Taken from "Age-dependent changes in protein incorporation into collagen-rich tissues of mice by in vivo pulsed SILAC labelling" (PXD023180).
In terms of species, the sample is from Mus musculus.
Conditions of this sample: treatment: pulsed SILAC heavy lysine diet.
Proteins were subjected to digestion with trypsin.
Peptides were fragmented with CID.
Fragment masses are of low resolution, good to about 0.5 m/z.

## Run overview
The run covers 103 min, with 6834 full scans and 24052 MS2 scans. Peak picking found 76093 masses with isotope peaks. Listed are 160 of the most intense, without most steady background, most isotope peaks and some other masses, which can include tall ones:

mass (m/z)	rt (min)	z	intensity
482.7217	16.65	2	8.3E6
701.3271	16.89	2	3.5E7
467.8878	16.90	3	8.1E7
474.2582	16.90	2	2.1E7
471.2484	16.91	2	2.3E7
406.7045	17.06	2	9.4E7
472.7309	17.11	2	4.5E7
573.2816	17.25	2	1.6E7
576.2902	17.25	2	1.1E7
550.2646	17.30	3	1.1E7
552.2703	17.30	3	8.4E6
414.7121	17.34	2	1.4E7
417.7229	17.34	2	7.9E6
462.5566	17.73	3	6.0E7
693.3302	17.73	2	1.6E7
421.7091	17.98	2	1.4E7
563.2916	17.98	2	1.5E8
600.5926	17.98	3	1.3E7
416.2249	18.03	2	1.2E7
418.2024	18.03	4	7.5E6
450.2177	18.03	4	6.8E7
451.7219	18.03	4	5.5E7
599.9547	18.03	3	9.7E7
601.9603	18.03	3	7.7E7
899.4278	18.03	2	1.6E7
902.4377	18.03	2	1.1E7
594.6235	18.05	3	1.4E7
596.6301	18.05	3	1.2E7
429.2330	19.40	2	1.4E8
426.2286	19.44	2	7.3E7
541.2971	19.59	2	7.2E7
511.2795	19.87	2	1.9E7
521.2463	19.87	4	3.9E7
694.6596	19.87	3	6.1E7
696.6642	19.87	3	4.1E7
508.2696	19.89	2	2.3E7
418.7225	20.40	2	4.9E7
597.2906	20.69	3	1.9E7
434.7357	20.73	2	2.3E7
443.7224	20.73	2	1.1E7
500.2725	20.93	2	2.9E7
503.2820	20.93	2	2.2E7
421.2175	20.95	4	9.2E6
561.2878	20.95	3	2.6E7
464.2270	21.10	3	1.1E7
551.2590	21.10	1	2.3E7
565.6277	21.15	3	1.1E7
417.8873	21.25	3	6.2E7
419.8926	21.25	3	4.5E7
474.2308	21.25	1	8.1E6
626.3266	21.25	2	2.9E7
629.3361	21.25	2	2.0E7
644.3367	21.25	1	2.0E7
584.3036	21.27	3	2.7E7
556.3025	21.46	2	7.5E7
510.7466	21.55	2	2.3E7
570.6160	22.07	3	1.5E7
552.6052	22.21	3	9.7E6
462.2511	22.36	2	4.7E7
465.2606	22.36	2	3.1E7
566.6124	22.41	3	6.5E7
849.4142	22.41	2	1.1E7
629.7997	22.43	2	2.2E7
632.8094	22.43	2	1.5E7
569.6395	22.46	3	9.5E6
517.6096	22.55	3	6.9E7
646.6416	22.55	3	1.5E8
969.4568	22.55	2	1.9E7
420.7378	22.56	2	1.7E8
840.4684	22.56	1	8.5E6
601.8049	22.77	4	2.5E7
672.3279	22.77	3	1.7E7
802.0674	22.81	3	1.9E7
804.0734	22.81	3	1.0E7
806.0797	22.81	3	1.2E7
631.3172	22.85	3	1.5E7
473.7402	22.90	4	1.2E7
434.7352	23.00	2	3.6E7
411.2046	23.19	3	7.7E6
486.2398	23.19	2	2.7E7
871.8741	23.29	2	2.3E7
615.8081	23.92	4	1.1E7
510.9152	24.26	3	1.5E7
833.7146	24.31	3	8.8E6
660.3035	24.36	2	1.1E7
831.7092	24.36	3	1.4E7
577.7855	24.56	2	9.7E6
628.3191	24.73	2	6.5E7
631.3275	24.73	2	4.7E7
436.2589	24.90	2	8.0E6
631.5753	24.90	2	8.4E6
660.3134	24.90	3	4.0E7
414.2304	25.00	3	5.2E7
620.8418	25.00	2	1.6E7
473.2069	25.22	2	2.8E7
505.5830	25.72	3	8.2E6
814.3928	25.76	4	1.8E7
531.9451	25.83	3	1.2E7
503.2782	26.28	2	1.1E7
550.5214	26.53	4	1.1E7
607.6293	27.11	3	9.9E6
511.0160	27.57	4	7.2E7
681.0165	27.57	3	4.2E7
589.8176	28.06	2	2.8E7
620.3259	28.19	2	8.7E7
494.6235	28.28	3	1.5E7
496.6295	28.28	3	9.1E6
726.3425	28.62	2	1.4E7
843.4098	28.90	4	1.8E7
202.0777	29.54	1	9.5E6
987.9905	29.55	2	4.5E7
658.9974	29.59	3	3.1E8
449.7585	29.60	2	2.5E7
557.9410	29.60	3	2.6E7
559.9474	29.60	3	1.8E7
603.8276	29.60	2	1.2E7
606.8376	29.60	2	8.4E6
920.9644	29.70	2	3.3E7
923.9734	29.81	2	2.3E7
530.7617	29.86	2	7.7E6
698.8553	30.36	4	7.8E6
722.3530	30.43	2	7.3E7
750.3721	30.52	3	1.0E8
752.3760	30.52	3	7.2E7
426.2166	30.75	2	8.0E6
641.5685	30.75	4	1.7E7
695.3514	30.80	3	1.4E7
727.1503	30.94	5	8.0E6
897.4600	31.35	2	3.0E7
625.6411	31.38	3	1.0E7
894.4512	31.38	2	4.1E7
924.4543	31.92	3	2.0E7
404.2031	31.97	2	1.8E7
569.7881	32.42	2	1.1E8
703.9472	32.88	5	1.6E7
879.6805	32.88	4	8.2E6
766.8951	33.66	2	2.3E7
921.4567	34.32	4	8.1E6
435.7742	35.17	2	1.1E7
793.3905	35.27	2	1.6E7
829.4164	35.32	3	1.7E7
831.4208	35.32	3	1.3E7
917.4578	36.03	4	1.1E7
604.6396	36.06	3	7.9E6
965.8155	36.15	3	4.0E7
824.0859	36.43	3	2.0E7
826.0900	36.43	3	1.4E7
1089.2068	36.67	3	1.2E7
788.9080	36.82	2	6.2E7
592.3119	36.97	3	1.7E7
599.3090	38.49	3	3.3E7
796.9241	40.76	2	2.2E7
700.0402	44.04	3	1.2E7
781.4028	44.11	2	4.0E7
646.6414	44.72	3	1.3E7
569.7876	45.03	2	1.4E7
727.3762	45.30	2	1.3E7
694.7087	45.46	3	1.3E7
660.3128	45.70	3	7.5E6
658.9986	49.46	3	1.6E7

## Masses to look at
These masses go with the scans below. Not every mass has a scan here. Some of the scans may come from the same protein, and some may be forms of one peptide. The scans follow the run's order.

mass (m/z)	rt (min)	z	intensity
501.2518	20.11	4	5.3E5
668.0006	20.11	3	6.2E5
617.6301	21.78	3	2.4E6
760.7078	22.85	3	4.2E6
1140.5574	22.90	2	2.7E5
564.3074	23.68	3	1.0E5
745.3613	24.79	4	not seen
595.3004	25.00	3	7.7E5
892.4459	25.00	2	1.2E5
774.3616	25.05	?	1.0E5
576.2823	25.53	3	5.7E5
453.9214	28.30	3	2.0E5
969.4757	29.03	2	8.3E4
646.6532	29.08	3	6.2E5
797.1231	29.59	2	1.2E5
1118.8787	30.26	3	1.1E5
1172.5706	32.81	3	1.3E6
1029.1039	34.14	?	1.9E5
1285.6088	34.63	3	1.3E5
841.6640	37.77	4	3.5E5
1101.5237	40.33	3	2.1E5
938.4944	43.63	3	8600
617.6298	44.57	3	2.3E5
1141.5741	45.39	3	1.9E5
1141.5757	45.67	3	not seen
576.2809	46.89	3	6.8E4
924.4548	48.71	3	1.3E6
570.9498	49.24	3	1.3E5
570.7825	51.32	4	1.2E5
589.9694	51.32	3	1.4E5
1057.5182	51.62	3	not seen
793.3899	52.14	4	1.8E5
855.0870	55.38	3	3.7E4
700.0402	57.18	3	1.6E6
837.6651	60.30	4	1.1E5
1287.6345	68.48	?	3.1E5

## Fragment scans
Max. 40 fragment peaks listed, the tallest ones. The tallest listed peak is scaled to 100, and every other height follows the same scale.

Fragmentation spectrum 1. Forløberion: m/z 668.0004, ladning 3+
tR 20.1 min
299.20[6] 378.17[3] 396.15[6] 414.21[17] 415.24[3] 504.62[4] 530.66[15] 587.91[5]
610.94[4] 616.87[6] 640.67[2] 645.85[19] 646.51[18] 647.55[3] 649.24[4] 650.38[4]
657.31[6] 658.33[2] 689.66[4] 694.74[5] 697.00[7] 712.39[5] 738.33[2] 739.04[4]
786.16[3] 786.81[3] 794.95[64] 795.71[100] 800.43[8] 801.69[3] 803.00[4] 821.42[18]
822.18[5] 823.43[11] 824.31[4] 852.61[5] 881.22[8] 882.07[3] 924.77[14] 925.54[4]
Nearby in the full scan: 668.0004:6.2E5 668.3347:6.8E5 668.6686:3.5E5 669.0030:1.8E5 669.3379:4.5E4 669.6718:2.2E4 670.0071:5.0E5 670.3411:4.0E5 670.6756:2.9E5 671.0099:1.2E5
Proposed peptides:
* GPSGDP[+15.9949]GKPGERGHP[+15.9949]GLAGAR, 40%
Protein: Collagen alpha-2(I) chain (Col1a2, Q01149), if the peptide is right
Annotated peaks:
657.31  y7
504.62  y10++
645.85  y13++
794.95  y16++
530.66  y16+++
852.61  y17++
881.22  y18++
924.77  y19++
299.20  b4
414.21  b5
712.39  b8
415.24  b5 iso1
658.33  y7 iso1

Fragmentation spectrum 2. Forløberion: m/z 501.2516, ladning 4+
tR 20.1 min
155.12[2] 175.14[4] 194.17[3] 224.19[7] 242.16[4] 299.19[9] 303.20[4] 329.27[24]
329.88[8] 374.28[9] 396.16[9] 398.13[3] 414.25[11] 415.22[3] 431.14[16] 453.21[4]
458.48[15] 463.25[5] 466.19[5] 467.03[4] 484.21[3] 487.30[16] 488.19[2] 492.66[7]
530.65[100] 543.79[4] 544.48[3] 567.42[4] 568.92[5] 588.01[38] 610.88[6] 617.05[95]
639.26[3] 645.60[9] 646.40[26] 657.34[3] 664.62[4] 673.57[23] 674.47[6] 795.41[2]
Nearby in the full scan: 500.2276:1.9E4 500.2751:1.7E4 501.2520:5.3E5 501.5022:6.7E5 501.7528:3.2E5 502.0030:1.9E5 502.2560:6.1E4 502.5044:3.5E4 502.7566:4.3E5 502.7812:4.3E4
Proposed peptides:
* GPSGDP[+15.9949]GKPGERGHP[+15.9949]GLAGAR, 75%
* GPSGDPGKP[+15.9949]GERGHP[+15.9949]GLAGAR, 10%
These differ only in where the modification sits.
Protein: Collagen alpha-2(I) chain (Col1a2, Q01149)
Annotated peaks, assuming the first:
175.14  y1
303.20  y3
374.28  y4
487.30  y5
544.48  y6
657.34  y7
329.27  y7++
431.14  y13+++
530.65  y16+++
588.01  y18+++
617.05  y19+++
155.12  b2
242.16  b3
299.19  b4
414.25  b5
673.57  b14++
224.19  b3-H2O
396.16  b5-H2O
415.22  b5 iso1
488.19  y5 iso1

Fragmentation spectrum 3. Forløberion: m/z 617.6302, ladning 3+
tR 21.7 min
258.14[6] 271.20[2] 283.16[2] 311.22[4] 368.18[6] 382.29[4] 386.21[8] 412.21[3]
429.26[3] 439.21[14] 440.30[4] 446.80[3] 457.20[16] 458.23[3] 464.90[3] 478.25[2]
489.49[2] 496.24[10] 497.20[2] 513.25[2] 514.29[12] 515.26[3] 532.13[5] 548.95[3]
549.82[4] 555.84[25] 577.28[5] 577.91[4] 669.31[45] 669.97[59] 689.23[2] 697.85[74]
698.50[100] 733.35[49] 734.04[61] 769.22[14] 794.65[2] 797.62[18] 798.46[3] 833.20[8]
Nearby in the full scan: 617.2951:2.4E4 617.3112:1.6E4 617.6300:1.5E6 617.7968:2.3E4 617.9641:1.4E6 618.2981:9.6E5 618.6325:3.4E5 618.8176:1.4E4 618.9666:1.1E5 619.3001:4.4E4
Proposed peptides:
* GEAGAAGPSGPAGPRGSP[+15.9949]GER, 60%
* GEAGAAGPSGPAGP[+15.9949]RGSPGER, 10%
These differ only in where the modification sits.
Protein: Collagen alpha-2(I) chain (Col1a2, Q01149), if the peptide is right
Annotated peaks, assuming the first:
548.95  y11++
577.28  y12++
669.31  y14++
697.85  y15++
733.35  y16++
769.22  y17++
797.62  y18++
555.84  y19+++
258.14  b3
386.21  b5
457.20  b6
514.29  b7
368.18  b5-H2O
439.21  b6-H2O
496.24  b7-H2O
429.26  a6
440.30  b6-H2O iso1
458.23  b6 iso1
497.20  b7-H2O iso1
515.26  b7 iso1

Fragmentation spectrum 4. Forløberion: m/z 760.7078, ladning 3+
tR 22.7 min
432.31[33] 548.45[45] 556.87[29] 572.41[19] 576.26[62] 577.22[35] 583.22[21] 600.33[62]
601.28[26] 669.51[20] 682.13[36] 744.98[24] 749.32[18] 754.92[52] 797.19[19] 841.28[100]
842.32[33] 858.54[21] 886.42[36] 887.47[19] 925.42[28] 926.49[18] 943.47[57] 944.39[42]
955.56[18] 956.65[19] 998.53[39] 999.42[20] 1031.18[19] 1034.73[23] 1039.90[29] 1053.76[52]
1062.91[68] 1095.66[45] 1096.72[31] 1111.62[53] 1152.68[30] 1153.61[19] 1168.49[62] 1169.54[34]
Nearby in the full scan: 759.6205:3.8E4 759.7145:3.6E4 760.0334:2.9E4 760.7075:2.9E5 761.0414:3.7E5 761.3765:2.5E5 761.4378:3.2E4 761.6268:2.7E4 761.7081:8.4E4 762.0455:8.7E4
Proposed peptides:
* RGSP[+15.9949]GEAGSAGPAGPP[+15.9949]GLRGSP[+15.9949]GSR, 35%
Protein: Collagen alpha-2(I) chain (Col1a2, Q01149), if the peptide is right
Annotated peaks:
432.31  y4
576.26  y6
669.51  y14++
841.28  y19++
1062.91  y24++
600.33  b6
886.42  b10
943.47  b11
1111.62  b13
1168.49  b14
1053.76  b24++
1152.68  y12-NH3
583.22  b6-NH3
754.92  p-H2O+++
601.28  b6 iso1
887.47  b10 iso1
944.39  b11 iso1
1153.61  y12-NH3 iso1

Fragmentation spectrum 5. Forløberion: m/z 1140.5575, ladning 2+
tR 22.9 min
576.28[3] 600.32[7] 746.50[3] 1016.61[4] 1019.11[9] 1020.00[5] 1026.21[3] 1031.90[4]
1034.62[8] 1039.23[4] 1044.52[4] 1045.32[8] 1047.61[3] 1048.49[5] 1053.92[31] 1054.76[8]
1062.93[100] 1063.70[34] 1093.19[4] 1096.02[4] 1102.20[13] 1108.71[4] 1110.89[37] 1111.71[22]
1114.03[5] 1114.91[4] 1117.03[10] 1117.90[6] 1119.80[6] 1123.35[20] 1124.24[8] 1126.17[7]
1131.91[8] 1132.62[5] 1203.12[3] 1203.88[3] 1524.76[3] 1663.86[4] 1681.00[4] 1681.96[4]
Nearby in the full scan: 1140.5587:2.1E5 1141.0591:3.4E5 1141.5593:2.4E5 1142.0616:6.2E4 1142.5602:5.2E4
Proposed peptides:
* RGSP[+15.9949]GEAGSAGPAGPP[+15.9949]GLRGSP[+15.9949]GSR, 35%
Protein: Collagen alpha-2(I) chain (Col1a2, Q01149), if the peptide is right
Annotated peaks:
576.28  y6
1681.00  y19
1062.93  y24++
600.32  b6
1663.86  y19-NH3
1053.92  b24++ or y24-H2O++
1131.91  p-H2O++
1681.96  y19 iso1

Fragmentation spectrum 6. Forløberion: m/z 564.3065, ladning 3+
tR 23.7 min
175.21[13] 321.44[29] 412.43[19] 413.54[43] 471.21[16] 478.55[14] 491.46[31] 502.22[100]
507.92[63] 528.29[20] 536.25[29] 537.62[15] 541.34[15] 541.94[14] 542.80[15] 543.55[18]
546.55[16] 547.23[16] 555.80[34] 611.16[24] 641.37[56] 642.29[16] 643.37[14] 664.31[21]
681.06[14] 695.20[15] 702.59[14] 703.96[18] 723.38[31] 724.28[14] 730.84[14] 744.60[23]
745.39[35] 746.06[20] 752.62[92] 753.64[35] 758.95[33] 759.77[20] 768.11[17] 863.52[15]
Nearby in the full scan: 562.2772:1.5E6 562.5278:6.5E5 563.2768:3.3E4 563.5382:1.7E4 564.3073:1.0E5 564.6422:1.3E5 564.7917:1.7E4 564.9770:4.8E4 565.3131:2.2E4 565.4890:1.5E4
Proposed peptides: not identified

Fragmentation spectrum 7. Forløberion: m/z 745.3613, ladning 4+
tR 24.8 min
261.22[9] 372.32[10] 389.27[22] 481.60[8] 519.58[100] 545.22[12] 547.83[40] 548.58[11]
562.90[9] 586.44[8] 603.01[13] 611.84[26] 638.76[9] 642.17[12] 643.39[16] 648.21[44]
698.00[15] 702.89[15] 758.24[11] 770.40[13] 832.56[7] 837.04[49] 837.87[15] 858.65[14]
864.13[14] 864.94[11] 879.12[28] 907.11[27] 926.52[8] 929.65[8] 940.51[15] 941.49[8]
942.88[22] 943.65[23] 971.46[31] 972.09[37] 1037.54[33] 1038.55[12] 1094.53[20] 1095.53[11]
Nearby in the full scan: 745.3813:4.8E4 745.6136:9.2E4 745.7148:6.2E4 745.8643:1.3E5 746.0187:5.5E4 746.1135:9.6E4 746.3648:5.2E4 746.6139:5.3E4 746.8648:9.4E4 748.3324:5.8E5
Proposed peptides:
* GHP[+15.9949]GLAGARGAP[+15.9949]GPDGNNGAQGPP[+15.9949]GPQGVQGGK, 35%
Protein: Collagen alpha-2(I) chain (Col1a2, Q01149), if the peptide is right
Annotated peaks:
261.22  y3
389.27  y4
545.22  y6
770.40  y8
940.51  y10
1037.54  y11
519.58  y11++
1094.53  y12
547.83  y12++
611.84  y13++
481.60  b11++
758.24  b17++
562.90  b19+++
879.12  b20++
586.44  b20+++
942.88  b21++
971.46  b22++
648.21  b22+++
864.13  b29+++
907.11  b30+++
941.49  y10 iso1
1038.55  y11 iso1
1095.53  y12 iso1

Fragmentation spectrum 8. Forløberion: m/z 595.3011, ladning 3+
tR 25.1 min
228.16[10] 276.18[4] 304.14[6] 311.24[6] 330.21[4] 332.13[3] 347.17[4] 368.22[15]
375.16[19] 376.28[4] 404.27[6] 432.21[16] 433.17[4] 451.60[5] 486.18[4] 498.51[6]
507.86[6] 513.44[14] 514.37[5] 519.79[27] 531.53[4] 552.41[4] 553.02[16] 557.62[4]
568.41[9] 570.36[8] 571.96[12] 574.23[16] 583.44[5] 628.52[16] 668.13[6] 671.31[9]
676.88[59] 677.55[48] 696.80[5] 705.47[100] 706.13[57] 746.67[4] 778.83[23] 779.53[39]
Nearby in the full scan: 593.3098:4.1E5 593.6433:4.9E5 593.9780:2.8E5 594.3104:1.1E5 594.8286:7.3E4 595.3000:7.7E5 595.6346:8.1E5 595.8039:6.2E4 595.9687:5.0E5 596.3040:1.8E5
Proposed peptides:
* AGVM[+15.9949]GPP[+15.9949]GNRGSTGPAGIR, 90%
Protein: Collagen alpha-2(I) chain (Col1a2, Q01149)
Annotated peaks:
513.44  y5
570.36  y6
628.52  y13++
676.88  y14++
705.47  y15++
778.83  y16++
519.79  y16+++
553.02  y17+++
228.16  b3
375.16  b4
432.21  b5
552.41  y6-H2O
347.17  a4
571.96  y12++ or y18+++
671.31  y7 or a8
376.28  b4 iso1
433.17  b5 iso1
514.37  y5 iso1

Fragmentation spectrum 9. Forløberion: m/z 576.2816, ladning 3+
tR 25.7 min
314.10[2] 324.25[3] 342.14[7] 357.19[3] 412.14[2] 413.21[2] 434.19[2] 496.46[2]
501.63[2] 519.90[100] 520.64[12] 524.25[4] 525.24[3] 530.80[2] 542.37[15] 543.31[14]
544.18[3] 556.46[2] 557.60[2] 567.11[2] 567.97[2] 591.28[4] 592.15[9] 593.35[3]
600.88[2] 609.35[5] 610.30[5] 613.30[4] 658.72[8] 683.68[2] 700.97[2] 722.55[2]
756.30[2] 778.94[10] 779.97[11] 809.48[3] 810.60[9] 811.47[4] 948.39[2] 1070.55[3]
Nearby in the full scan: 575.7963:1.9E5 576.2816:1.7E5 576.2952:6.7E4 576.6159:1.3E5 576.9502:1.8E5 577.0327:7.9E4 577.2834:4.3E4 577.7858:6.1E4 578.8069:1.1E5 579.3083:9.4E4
Proposed peptides:
* GLP[+15.9949]GADGRAGVM[+15.9949]GPP[+15.9949]GNR, 35%
Protein: Collagen alpha-2(I) chain (Col1a2, Q01149), if the peptide is right
Annotated peaks:
613.30  y6
600.88  y12++
778.94  y16++
519.90  y16+++
592.15  y12-NH3++ or y12-H2O++

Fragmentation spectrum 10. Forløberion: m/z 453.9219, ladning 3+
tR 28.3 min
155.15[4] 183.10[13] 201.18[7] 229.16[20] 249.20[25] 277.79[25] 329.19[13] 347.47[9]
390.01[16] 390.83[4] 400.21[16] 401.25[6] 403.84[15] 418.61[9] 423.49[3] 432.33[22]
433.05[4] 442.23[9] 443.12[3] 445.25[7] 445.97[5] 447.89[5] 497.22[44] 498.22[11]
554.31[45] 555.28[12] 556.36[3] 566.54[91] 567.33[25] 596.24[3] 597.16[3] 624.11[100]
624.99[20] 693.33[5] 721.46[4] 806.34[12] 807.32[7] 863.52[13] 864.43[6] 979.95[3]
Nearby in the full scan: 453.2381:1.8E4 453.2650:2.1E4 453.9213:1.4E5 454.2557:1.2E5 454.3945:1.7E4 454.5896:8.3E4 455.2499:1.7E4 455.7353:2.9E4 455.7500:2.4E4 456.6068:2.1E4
Proposed peptides:
* IDGRPGPIGPAGPR, 99%
Protein: Collagen alpha-2(I) chain (Col1a2, Q01149)
Annotated peaks:
329.19  y3
400.21  y4
497.22  y5
249.20  y5++
554.31  y6
277.79  y6++
566.54  y12++
624.11  y13++
229.16  b2
442.23  b4
596.24  b6
693.33  b7
347.47  b7++
806.34  b8
403.84  b8++
863.52  b9
432.33  b9++
447.89  p-H2O+++
401.25  y4 iso1
443.12  b4 iso1
498.22  y5 iso1
555.28  y6 iso1
807.32  b8 iso1
864.43  b9 iso1

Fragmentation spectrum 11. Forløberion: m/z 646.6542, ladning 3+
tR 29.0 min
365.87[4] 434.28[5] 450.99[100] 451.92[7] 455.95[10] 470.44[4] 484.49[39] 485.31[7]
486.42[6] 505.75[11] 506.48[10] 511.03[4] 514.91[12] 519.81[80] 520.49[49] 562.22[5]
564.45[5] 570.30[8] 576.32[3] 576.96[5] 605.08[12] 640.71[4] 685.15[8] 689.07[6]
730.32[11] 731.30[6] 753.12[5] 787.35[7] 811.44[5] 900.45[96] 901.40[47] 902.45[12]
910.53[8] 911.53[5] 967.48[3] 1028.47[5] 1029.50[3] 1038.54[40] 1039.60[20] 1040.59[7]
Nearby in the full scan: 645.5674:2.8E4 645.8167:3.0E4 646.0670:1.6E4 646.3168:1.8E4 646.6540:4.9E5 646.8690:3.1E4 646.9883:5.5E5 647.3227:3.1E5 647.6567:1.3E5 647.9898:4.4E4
Proposed peptides:
* DGARGIP[+15.9949]GAVGAP[+15.9949]GPAGASGDR, 40%
Protein: Collagen alpha-2(I) chain (Col1a2, Q01149), if the peptide is right
Annotated peaks:
434.28  y4
562.22  y6
730.32  y8
365.87  y8++
787.35  y9
900.45  y10
450.99  y10++
1028.47  y12
514.91  y12++
564.45  y13++
570.30  b6
811.44  b9
910.53  b10
455.95  b10++
967.48  b11
484.49  b11++
1038.54  b12
519.81  b12++
576.32  b13++
605.08  b14++
689.07  b16++
753.12  b18++
505.75  y12-H2O++
506.48  y12-NH3++
731.30  y8 iso1
901.40  y10 iso1
911.53  b10 iso1
1029.50  y12 iso1
1039.60  b12 iso1

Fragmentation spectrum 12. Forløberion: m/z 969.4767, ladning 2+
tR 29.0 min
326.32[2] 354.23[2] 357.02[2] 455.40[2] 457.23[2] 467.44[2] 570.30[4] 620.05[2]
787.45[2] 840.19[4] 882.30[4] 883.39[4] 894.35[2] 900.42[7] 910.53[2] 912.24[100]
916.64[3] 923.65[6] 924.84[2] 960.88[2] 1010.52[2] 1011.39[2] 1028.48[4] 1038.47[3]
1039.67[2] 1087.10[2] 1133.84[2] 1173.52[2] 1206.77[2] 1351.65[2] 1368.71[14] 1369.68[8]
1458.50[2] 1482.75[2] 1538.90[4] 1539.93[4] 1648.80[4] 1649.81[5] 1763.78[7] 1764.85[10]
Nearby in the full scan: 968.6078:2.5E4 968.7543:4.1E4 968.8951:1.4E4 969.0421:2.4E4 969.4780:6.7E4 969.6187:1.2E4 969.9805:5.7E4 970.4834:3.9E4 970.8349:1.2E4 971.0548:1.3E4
Proposed peptides:
* DGARGIP[+15.9949]GAVGAP[+15.9949]GPAGASGDR, 35%
Protein: Collagen alpha-2(I) chain (Col1a2, Q01149), if the peptide is right
Annotated peaks:
787.45  y9
900.42  y10
1028.48  y12
1368.71  y16
1538.90  y18
912.24  y21++
457.23  b5
570.30  b6
910.53  b10
1038.47  b12
1648.80  b20
1763.78  b21
1351.65  y16-NH3
1039.67  b12 iso1
1369.68  y16 iso1
1539.93  y18 iso1
1649.81  b20 iso1

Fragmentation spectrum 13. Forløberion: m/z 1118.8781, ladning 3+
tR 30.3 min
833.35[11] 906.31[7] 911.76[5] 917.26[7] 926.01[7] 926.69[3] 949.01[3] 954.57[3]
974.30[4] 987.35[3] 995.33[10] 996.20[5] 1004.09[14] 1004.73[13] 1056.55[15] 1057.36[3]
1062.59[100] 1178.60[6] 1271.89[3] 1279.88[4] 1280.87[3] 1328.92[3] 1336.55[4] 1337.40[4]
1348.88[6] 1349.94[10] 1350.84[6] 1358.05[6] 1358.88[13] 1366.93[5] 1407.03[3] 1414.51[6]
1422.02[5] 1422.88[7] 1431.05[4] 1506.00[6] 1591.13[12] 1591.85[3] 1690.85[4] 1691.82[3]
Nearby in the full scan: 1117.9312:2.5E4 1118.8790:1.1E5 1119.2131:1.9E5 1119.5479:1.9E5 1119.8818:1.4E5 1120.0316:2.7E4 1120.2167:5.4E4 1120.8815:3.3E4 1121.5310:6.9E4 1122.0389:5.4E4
Proposed peptides:
* GIP[+15.9949]GAVGAPGPAGASGDRGEAGAAGPSGPAGPRGSP[+15.9949]GER, 25%
* GIPGAVGAP[+15.9949]GPAGASGDRGEAGAAGPSGPAGPRGSP[+15.9949]GER, 5%
These differ only in where the modification sits.
Protein: Collagen alpha-2(I) chain (Col1a2, Q01149), if the peptide is right
Annotated peaks, assuming the first:
833.35  y19++
926.01  y21++
1004.09  y22++
1358.88  y31++
1422.88  y33++
1062.59  y37+++
1690.85  b20
1178.60  b29++
1591.13  b38++
995.33  y22-H2O++ or y22-NH3++
1056.55  y37-H2O+++ or y37-NH3+++
1349.94  y31-H2O++ or y31-NH3++
1691.82  b20 iso1

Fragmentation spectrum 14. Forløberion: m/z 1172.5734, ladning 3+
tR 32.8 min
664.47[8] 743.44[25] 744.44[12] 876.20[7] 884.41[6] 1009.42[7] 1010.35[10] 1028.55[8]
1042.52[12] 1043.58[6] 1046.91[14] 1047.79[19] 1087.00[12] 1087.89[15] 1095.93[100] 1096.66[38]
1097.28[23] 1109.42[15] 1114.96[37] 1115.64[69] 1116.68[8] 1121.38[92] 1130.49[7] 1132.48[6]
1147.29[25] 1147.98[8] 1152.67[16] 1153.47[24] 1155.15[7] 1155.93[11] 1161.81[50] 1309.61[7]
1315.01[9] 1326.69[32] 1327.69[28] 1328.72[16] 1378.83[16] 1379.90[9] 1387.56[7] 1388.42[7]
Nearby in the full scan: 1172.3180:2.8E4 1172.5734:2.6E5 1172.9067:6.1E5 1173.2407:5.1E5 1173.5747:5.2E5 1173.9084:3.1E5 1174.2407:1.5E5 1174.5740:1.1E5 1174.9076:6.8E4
Proposed peptides: unknown

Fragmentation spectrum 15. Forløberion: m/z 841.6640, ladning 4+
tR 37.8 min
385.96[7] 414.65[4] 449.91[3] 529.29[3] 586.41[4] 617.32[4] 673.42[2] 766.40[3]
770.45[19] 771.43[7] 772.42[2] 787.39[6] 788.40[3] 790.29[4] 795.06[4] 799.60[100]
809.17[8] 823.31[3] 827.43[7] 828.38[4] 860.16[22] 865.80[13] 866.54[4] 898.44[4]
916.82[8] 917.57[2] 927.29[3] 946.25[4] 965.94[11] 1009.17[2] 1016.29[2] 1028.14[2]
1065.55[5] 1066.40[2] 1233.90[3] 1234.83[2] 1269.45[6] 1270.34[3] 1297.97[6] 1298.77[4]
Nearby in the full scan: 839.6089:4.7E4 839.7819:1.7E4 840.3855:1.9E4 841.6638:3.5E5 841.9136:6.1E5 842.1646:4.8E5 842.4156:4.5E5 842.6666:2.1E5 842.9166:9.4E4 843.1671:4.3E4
Proposed peptides:
* GLP[+15.9949]GEFGLP[+15.9949]GP[+15.9949]AGPRGERGTP[+15.9949]GESGAAGPSGPIGSR, 15%
* GLP[+15.9949]GEFGLP[+15.9949]GPAGP[+15.9949]RGERGTP[+15.9949]GESGAAGPSGPIGSR, 15%
These differ only in where the modification sits.
Protein: Collagen alpha-2(I) chain (Col1a2, Q01149), if the peptide is right
Annotated peaks, assuming the first:
529.29  y5
586.41  y6
673.42  y7
770.45  y8
827.43  y9
898.44  y10
449.91  y10++
965.94  y31+++
617.32  b6
787.39  b8
865.80  b28+++
916.82  y30+++ or b19-H2O++
771.43  y8 iso1
788.40  b8 iso1
828.38  y9 iso1

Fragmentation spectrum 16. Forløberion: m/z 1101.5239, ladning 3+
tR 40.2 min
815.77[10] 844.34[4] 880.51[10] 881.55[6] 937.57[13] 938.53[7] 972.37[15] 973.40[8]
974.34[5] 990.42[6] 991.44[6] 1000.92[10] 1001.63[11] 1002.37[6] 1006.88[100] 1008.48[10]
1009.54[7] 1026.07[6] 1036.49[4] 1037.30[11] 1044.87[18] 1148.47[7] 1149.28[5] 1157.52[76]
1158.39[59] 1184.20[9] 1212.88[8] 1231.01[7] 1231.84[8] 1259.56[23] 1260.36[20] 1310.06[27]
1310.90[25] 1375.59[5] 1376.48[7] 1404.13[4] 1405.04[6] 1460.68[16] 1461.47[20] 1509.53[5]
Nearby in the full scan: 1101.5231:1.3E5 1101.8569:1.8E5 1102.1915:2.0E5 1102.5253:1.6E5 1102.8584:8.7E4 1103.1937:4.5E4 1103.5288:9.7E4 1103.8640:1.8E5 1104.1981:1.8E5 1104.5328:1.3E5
Proposed peptides:
* GDGGPP[+15.9949]GMTGFP[+15.9949]GAAGRTGPP[+15.9949]GPSGIAGPP[+15.9949]GPP[+15.9949]GAAGK, 35%
Protein: Collagen alpha-2(I) chain (Col1a2, Q01149), if the peptide is right
Annotated peaks:
880.51  y10
937.57  y11
1008.48  y12
815.77  y19++
1000.92  y23++
1036.49  y24++
1157.52  y27++
1231.01  y28++
1259.56  y29++
1310.06  y30++
1460.68  y33++
990.42  b11
972.37  b11-H2O or y22++
881.55  y10 iso1
938.53  y11 iso1
1009.54  y12 iso1

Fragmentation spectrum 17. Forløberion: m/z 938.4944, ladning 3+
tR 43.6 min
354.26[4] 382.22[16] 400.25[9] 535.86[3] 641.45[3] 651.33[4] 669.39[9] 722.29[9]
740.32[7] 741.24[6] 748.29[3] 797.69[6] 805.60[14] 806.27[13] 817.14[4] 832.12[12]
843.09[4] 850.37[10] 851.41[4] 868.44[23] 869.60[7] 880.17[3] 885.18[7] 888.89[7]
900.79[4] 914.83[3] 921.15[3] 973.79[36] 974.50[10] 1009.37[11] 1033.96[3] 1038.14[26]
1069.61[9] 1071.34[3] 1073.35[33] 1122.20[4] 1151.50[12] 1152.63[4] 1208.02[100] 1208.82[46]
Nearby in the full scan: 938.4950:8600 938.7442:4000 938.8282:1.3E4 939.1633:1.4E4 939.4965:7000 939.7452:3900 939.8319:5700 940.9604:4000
Proposed peptides:
* GATGLP[+15.9949]GVAGAP[+15.9949]GLP[+15.9949]GPRGIP[+15.9949]GPAGAAGATGAR, 35%
Protein: Collagen alpha-2(I) chain (Col1a2, Q01149), if the peptide is right
Annotated peaks:
1069.61  y13
832.12  y19++
973.79  y22++
1009.37  y23++
1073.35  y25++
1208.02  y28++
805.60  y28+++
400.25  b5
669.39  b8
740.32  b9
868.44  b11
382.22  b5-H2O
651.33  b8-H2O
722.29  b9-H2O
850.37  b11-H2O
641.45  a8
1151.50  b14 or y27++
851.41  b11-H2O iso1
869.60  b11 iso1

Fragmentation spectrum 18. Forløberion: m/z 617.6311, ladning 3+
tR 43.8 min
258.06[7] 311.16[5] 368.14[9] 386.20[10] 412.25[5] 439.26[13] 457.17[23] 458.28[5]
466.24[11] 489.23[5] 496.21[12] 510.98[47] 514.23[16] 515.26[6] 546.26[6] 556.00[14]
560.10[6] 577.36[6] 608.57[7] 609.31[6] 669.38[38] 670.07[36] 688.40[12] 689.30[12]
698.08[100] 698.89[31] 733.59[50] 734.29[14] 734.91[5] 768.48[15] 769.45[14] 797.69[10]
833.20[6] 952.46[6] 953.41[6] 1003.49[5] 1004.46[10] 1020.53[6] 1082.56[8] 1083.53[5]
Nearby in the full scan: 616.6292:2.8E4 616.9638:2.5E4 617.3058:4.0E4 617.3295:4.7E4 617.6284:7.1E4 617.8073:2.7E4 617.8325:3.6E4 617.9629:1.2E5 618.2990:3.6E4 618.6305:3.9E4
Proposed peptides:
* GEAGAAGPSGPAGPRGSP[+15.9949]GER, 25%
* GEAGAAGP[+15.9949]SGPAGPRGSPGER, 10%
These differ only in where the modification sits.
Protein: Collagen alpha-2(I) chain (Col1a2, Q01149), if the peptide is right
Annotated peaks, assuming the first:
577.36  y12++
669.38  y14++
698.08  y15++
733.59  y16++
489.23  y16+++
797.69  y18++
556.00  y19+++
258.06  b3
386.20  b5
457.17  b6
514.23  b7
368.14  b5-H2O
439.26  b6-H2O
496.21  b7-H2O
458.28  b6 iso1
515.26  b7 iso1

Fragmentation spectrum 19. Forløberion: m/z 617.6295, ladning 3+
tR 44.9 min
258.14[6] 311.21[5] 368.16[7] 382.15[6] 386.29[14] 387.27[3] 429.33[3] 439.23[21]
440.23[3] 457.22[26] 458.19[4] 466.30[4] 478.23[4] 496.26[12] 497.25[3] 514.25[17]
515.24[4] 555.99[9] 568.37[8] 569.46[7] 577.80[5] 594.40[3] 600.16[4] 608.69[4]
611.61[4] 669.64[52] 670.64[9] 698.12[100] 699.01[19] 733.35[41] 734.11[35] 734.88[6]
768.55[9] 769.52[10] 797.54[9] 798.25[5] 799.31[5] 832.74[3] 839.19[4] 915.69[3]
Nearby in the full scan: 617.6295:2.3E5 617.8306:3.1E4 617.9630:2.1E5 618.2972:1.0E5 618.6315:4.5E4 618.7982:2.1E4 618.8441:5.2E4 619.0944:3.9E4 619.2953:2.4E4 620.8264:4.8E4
Proposed peptides:
* GEAGAAGP[+15.9949]SGPAGPRGSPGER, 70%
Protein: Collagen alpha-2(I) chain (Col1a2, Q01149), if the peptide is right
Annotated peaks:
669.64  y14++
698.12  y15++
733.35  y16++
797.54  y18++
555.99  y19+++
258.14  b3
457.22  b6
514.25  b7
839.19  b20++
368.16  b5-H2O
439.23  b6-H2O
496.26  b7-H2O
386.29  b5 or b10++
497.25  b7-H2O iso1
515.24  b7 iso1

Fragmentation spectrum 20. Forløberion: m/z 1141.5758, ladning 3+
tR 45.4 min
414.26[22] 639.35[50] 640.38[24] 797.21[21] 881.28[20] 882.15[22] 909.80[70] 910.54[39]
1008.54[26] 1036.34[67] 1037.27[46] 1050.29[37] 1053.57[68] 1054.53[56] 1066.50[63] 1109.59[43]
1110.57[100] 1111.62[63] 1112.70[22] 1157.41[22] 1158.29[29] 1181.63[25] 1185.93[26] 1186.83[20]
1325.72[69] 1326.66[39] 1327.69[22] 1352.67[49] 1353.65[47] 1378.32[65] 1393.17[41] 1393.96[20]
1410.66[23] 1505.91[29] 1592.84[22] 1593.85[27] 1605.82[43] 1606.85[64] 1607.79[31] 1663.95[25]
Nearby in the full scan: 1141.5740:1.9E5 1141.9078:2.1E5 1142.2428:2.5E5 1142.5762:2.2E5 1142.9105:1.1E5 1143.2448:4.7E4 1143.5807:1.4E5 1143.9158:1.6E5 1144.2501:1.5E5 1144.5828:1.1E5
Proposed peptides: no peptide assigned

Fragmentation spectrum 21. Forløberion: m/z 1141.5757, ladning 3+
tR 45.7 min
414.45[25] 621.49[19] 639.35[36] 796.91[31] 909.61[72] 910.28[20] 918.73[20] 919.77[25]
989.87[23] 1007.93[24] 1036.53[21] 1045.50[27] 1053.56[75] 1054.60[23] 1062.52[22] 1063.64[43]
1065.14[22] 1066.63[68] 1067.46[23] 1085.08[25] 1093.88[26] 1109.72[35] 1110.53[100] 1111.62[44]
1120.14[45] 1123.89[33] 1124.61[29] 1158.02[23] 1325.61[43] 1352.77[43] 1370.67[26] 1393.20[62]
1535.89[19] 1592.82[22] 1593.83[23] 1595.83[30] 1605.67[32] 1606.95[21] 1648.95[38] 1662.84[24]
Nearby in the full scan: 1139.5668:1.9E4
Proposed peptides:
* VGAP[+15.9949]GPAGARGSDGSVGPVGPAGPIGSAGPP[+15.9949]GFPGAP[+15.9949]GPK, 20%
* VGAP[+15.9949]GPAGARGSDGSVGPVGPAGPIGSAGPP[+15.9949]GFP[+15.9949]GAPGPK, 5%
These differ only in where the modification sits.
Protein: Collagen alpha-2(I) chain (Col1a2, Q01149), if the peptide is right
Annotated peaks, assuming the first:
414.45  y4
639.35  y7
1053.56  y11
1110.53  y12
1325.61  y15
1535.89  y17
1592.82  y18
796.91  y18++
909.61  y21++
1007.93  y23++
1158.02  y27++
1109.72  b13
1352.77  b16
1605.67  b19
1662.84  b20
621.49  y7-H2O
1036.53  y11-NH3 or y24++
1054.60  y11 iso1
1111.62  y12 iso1
1593.83  y18 iso1

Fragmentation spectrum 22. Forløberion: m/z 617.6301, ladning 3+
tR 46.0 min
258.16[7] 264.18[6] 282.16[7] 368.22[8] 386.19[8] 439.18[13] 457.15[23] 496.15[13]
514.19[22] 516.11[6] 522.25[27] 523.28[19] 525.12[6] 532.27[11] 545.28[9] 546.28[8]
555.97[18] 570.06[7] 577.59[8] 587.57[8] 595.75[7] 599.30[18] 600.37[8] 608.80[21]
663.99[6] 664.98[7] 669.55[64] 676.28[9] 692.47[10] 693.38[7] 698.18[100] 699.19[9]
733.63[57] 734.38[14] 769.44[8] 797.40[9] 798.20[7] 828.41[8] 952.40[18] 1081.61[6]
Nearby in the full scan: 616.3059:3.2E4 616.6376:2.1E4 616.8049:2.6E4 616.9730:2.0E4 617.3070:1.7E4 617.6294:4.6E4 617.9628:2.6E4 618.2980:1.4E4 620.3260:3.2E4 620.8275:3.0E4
Proposed peptides:
* GEAGAAGP[+15.9949]SGPAGPRGSPGER, 15%
* GEAGAAGPSGPAGPRGSP[+15.9949]GER, 15%
These differ only in where the modification sits.
Protein: Collagen alpha-2(I) chain (Col1a2, Q01149), if the peptide is right
Annotated peaks, assuming the first:
545.28  y5
669.55  y14++
698.18  y15++
733.63  y16++
797.40  y18++
555.97  y19+++
258.16  b3
457.15  b6
514.19  b7
368.22  b5-H2O
439.18  b6-H2O
496.15  b7-H2O
386.19  b5 or b10++

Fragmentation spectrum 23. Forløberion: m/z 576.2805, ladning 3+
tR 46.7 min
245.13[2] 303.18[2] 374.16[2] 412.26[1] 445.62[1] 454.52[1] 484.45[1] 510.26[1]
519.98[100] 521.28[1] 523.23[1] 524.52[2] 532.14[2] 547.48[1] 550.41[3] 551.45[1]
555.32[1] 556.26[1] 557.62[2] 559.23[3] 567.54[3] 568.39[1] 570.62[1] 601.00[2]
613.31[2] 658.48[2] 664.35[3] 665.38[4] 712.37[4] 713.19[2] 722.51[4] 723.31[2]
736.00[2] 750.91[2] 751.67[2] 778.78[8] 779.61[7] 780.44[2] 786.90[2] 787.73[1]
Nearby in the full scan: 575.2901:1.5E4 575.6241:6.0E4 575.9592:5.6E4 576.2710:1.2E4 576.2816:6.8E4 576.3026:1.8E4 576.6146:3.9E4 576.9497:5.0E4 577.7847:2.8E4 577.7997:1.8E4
Proposed peptides:
* GLP[+15.9949]GADGRAGVM[+15.9949]GPP[+15.9949]GNR, 35%
Protein: Collagen alpha-2(I) chain (Col1a2, Q01149), if the peptide is right
Annotated peaks:
778.78  y16++
519.98  y16+++
712.37  a8

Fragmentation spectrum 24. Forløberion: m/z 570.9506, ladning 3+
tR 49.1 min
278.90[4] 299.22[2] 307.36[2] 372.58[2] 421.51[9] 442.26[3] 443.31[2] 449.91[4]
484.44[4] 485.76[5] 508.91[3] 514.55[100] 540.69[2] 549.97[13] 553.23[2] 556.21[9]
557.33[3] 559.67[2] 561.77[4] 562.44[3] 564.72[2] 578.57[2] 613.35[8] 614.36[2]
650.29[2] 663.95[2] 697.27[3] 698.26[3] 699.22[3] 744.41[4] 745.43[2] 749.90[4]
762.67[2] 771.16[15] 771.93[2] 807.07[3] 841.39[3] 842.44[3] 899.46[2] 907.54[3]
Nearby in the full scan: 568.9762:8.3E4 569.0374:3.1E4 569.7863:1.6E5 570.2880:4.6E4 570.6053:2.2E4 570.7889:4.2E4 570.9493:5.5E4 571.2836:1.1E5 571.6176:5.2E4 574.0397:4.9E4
Proposed peptides:
* GLP[+15.9949]GADGRAGVMGPP[+15.9949]GNR, 35%
* GLP[+15.9949]GADGRAGVMGP[+15.9949]PGNR, 5%
These differ only in where the modification sits.
Protein: Collagen alpha-2(I) chain (Col1a2, Q01149), if the peptide is right
Annotated peaks, assuming the first:
556.21  y5
613.35  y6
744.41  y7
771.16  y16++
514.55  y16+++
484.44  b11++
549.97  b12++
578.57  b13++
557.33  y5 iso1
614.36  y6 iso1
745.43  y7 iso1

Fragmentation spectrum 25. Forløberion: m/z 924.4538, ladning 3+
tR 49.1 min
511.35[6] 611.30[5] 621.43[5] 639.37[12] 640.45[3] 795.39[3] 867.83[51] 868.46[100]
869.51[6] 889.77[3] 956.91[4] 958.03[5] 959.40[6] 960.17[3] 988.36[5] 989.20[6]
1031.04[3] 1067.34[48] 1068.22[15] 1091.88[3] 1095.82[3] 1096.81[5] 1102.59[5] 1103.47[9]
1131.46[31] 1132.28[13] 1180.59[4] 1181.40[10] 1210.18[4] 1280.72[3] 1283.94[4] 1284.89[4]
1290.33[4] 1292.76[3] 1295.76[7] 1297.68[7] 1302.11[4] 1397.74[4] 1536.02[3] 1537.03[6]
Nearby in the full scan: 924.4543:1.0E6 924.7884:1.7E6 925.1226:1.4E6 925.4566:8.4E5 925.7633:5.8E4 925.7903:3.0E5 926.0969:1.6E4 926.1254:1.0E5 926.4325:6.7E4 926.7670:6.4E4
Proposed peptides:
* GIP[+15.9949]GAVGAP[+15.9949]GPAGASGDRGEAGAAGPSGPAGPR, 35%
Protein: Collagen alpha-2(I) chain (Col1a2, Q01149), if the peptide is right
Annotated peaks:
795.39  y9
1067.34  y25++
1102.59  y26++
1131.46  y27++
1180.59  y28++
867.83  y31+++
511.35  b6
639.37  b8
989.20  b24++
621.43  b8-H2O
959.40  b12-H2O
640.45  b8 iso1

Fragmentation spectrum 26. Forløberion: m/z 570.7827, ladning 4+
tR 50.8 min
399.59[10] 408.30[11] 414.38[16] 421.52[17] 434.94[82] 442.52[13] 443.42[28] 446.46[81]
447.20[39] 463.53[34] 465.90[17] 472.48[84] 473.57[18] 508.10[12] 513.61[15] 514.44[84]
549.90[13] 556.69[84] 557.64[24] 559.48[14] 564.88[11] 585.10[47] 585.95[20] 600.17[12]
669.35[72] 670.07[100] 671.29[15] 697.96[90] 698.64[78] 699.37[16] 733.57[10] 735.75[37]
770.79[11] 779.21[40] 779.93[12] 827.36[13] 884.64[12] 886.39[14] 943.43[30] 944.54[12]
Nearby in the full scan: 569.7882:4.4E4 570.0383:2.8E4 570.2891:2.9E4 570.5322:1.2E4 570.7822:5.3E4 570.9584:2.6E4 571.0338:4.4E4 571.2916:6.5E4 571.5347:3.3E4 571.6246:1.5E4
Proposed peptides:
* RGSP[+15.9949]GEAGSAGPAGPP[+15.9949]GLRGSP[+15.9949]GSR, 40%
Protein: Collagen alpha-2(I) chain (Col1a2, Q01149), if the peptide is right
Annotated peaks:
669.35  y14++
697.96  y15++
465.90  y15+++
733.57  y16++
600.17  b6
886.39  b10
943.43  b11
472.48  b11++
827.36  y8-H2O
556.69  b13++ or y11++
585.10  b14++ or y12++
944.54  b11 iso1

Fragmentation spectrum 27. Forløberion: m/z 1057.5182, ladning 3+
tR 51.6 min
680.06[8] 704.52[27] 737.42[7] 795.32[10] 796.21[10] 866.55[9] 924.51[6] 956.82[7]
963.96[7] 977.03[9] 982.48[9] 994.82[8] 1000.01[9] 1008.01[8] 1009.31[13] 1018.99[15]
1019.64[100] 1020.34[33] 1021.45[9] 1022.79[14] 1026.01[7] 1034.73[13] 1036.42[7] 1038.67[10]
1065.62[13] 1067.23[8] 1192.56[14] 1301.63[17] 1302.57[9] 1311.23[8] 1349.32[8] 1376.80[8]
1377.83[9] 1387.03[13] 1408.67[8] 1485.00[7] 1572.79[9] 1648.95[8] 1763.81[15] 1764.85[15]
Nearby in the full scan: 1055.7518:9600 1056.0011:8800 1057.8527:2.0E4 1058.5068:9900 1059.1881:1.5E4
Proposed peptides:
* DGARGIP[+15.9949]GAVGAP[+15.9949]GPAGASGDRGEAGAAGPSGPAGPR, 35%
Protein: Collagen alpha-2(I) chain (Col1a2, Q01149), if the peptide is right
Annotated peaks:
795.32  y9
866.55  y10
1065.62  y13
704.52  y16++
1067.23  y25++
1019.64  y36+++
1038.67  b12
1376.80  b16
1648.95  b20
1763.81  b21
1020.34  b12-H2O
994.82  y12 or y35-NH3+++
1021.45  b12-H2O iso1
1764.85  b21 iso1

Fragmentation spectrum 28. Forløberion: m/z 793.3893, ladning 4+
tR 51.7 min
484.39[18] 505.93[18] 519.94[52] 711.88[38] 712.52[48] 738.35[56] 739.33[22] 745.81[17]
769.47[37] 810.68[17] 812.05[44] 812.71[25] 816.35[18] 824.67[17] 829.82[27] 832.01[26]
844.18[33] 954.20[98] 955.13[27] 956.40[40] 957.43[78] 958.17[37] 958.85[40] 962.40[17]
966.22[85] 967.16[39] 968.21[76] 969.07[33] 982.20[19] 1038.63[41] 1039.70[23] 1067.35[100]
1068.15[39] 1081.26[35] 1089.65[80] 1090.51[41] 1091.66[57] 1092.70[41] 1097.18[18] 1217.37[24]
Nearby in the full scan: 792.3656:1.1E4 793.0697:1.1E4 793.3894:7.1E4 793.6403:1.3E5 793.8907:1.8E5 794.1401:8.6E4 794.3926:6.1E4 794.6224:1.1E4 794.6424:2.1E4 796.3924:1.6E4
Proposed peptides: no peptide assigned

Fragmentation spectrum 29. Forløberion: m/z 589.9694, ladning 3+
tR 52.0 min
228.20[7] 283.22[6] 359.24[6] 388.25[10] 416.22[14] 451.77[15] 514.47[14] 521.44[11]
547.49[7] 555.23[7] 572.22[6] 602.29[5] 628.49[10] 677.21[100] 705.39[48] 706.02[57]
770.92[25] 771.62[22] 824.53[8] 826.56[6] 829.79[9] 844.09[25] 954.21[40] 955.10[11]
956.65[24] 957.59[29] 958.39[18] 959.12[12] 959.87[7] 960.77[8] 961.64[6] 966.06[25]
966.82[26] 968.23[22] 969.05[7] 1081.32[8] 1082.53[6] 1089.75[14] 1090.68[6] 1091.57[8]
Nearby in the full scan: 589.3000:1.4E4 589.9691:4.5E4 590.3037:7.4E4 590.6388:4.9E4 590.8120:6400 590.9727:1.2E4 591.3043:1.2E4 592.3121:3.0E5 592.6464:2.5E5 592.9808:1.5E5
Proposed peptides:
* AGVMGPP[+15.9949]GNRGSTGPAGIR, 35%
Protein: Collagen alpha-2(I) chain (Col1a2, Q01149), if the peptide is right
Annotated peaks:
572.22  y12++
451.77  y14+++
705.39  y15++
770.92  y16++
514.47  y16+++
547.49  y17+++
228.20  b3
359.24  b4
388.25  a5
416.22  y4 or b5
628.49  y13++ or b14++
677.21  y14++ or b15++

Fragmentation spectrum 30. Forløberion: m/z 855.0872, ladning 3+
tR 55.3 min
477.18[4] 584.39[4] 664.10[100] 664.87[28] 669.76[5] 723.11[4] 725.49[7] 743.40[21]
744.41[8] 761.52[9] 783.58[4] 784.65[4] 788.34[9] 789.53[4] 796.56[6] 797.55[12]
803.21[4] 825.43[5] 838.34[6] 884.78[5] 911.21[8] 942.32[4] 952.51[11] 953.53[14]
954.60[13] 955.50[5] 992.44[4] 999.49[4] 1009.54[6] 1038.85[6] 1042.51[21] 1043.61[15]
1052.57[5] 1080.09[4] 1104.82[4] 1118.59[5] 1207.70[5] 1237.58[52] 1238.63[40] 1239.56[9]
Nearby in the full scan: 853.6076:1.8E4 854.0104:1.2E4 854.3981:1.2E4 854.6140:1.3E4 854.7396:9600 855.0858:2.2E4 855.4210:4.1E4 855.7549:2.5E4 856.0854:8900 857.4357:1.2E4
Proposed peptides: not identified

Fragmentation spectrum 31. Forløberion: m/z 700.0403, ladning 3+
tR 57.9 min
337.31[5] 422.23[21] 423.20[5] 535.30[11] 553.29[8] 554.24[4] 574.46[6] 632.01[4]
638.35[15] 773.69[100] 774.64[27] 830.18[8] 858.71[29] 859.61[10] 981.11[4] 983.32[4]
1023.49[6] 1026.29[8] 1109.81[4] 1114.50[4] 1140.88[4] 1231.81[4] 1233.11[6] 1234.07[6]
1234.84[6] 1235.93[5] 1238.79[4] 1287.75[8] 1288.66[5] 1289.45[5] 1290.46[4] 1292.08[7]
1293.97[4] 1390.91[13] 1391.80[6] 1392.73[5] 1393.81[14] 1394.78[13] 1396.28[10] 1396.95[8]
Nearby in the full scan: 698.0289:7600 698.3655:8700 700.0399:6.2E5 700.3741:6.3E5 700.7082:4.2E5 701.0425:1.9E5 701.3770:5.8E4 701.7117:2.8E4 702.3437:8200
Proposed peptides:
* EGPVGLP[+15.9949]GIDGRP[+15.9949]GPIGPAGPR, 35%
Protein: Collagen alpha-2(I) chain (Col1a2, Q01149), if the peptide is right
Annotated peaks:
632.01  y13++
773.69  y16++
830.18  y17++
858.71  y18++
553.29  b6
422.23  b5-H2O
535.30  b6-H2O
638.35  y20+++ or a7
423.20  b5-H2O iso1

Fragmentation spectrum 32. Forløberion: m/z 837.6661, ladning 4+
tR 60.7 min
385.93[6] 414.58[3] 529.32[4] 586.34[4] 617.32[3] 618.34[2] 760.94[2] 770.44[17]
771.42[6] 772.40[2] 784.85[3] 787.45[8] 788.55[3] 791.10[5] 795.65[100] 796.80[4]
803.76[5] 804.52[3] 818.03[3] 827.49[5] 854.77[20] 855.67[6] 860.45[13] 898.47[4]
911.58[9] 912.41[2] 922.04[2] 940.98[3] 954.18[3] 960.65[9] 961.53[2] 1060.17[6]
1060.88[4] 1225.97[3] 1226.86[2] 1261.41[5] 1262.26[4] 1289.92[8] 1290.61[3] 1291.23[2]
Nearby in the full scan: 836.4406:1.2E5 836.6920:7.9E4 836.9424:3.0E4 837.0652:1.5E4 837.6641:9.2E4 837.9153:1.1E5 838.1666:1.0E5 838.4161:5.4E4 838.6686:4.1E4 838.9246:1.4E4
Proposed peptides:
* GLP[+15.9949]GEFGLP[+15.9949]GPAGPRGERGTP[+15.9949]GESGAAGPSGPIGSR, 25%
Protein: Collagen alpha-2(I) chain (Col1a2, Q01149), if the peptide is right
Annotated peaks:
529.32  y5
586.34  y6
770.44  y8
827.49  y9
898.47  y10
911.58  y30+++
617.32  b6
787.45  b8
1289.92  b28++
860.45  b28+++
771.42  y8 iso1
788.55  b8 iso1

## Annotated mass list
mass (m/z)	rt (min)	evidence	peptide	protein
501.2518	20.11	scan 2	GPSGDP[+15.9949]GKPGERGHP[+15.9949]GLAGAR (site uncertain)	Col1a2
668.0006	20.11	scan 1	GPSGDP[+15.9949]GKPGERGHP[+15.9949]GLAGAR (only a guess)	Col1a2, if the peptide is right
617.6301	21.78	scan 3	GEAGAAGPSGPAGPRGSP[+15.9949]GER (uncertain)	Col1a2, if the peptide is right
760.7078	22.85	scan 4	RGSP[+15.9949]GEAGSAGPAGPP[+15.9949]GLRGSP[+15.9949]GSR (only a guess)	Col1a2, if the peptide is right
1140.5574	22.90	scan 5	RGSP[+15.9949]GEAGSAGPAGPP[+15.9949]GLRGSP[+15.9949]GSR (only a guess)	Col1a2, if the peptide is right
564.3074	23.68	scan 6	unknown	-
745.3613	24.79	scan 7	GHP[+15.9949]GLAGARGAP[+15.9949]GPDGNNGAQGPP[+15.9949]GPQGVQGGK (only a guess)	Col1a2, if the peptide is right
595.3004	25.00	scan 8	AGVM[+15.9949]GPP[+15.9949]GNRGSTGPAGIR	Col1a2
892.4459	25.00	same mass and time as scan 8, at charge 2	AGVM[+15.9949]GPP[+15.9949]GNRGSTGPAGIR	Col1a2
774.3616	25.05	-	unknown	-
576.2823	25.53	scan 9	GLP[+15.9949]GADGRAGVM[+15.9949]GPP[+15.9949]GNR (only a guess)	Col1a2, if the peptide is right
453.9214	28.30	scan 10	IDGRPGPIGPAGPR	Col1a2
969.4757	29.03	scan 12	DGARGIP[+15.9949]GAVGAP[+15.9949]GPAGASGDR (only a guess)	Col1a2, if the peptide is right
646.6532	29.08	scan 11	DGARGIP[+15.9949]GAVGAP[+15.9949]GPAGASGDR (only a guess)	Col1a2, if the peptide is right
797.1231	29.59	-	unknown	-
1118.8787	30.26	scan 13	GIP[+15.9949]GAVGAPGPAGASGDRGEAGAAGPSGPAGPRGSP[+15.9949]GER (only a guess)	Col1a2, if the peptide is right
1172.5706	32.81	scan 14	unknown	-
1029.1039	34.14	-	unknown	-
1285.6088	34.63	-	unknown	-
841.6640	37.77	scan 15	GLP[+15.9949]GEFGLP[+15.9949]GP[+15.9949]AGPRGERGTP[+15.9949]GESGAAGPSGPIGSR (only a guess)	Col1a2, if the peptide is right
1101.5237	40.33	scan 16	GDGGPP[+15.9949]GMTGFP[+15.9949]GAAGRTGPP[+15.9949]GPSGIAGPP[+15.9949]GPP[+15.9949]GAAGK (only a guess)	Col1a2, if the peptide is right
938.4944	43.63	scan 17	GATGLP[+15.9949]GVAGAP[+15.9949]GLP[+15.9949]GPRGIP[+15.9949]GPAGAAGATGAR (only a guess)	Col1a2, if the peptide is right
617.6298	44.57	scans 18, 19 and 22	GEAGAAGP[+15.9949]SGPAGPRGSPGER (uncertain)	Col1a2, if the peptide is right
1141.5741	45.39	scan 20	unknown	-
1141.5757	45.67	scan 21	VGAP[+15.9949]GPAGARGSDGSVGPVGPAGPIGSAGPP[+15.9949]GFPGAP[+15.9949]GPK (only a guess)	Col1a2, if the peptide is right
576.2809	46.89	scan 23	GLP[+15.9949]GADGRAGVM[+15.9949]GPP[+15.9949]GNR (only a guess)	Col1a2, if the peptide is right
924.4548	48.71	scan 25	GIP[+15.9949]GAVGAP[+15.9949]GPAGASGDRGEAGAAGPSGPAGPR (only a guess)	Col1a2, if the peptide is right
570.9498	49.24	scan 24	GLP[+15.9949]GADGRAGVMGPP[+15.9949]GNR (only a guess)	Col1a2, if the peptide is right
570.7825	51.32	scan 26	RGSP[+15.9949]GEAGSAGPAGPP[+15.9949]GLRGSP[+15.9949]GSR (only a guess)	Col1a2, if the peptide is right
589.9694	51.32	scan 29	AGVMGPP[+15.9949]GNRGSTGPAGIR (only a guess)	Col1a2, if the peptide is right
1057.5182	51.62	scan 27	DGARGIP[+15.9949]GAVGAP[+15.9949]GPAGASGDRGEAGAAGPSGPAGPR (only a guess)	Col1a2, if the peptide is right
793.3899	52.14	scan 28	unknown	-
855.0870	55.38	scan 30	unknown	-
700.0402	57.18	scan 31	EGPVGLP[+15.9949]GIDGRP[+15.9949]GPIGPAGPR (only a guess)	Col1a2, if the peptide is right
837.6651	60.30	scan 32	GLP[+15.9949]GEFGLP[+15.9949]GPAGPRGERGTP[+15.9949]GESGAAGPSGPIGSR (only a guess)	Col1a2, if the peptide is right
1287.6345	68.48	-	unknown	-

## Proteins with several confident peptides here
- Scans 2, 8 and 10: 3 peptides of Collagen alpha-2(I) chain (Col1a2, Q01149). These scans cover residues 420-438, 479-492 and 505-525 of its 1372 residues. Scans 1, 3, 4, 5, 7, 9, 11, 12, 13, 15, 16, 17, 18, 19, 21, 22, 23, 24, 25, 26, 27, 29, 31 and 32 may belong here too.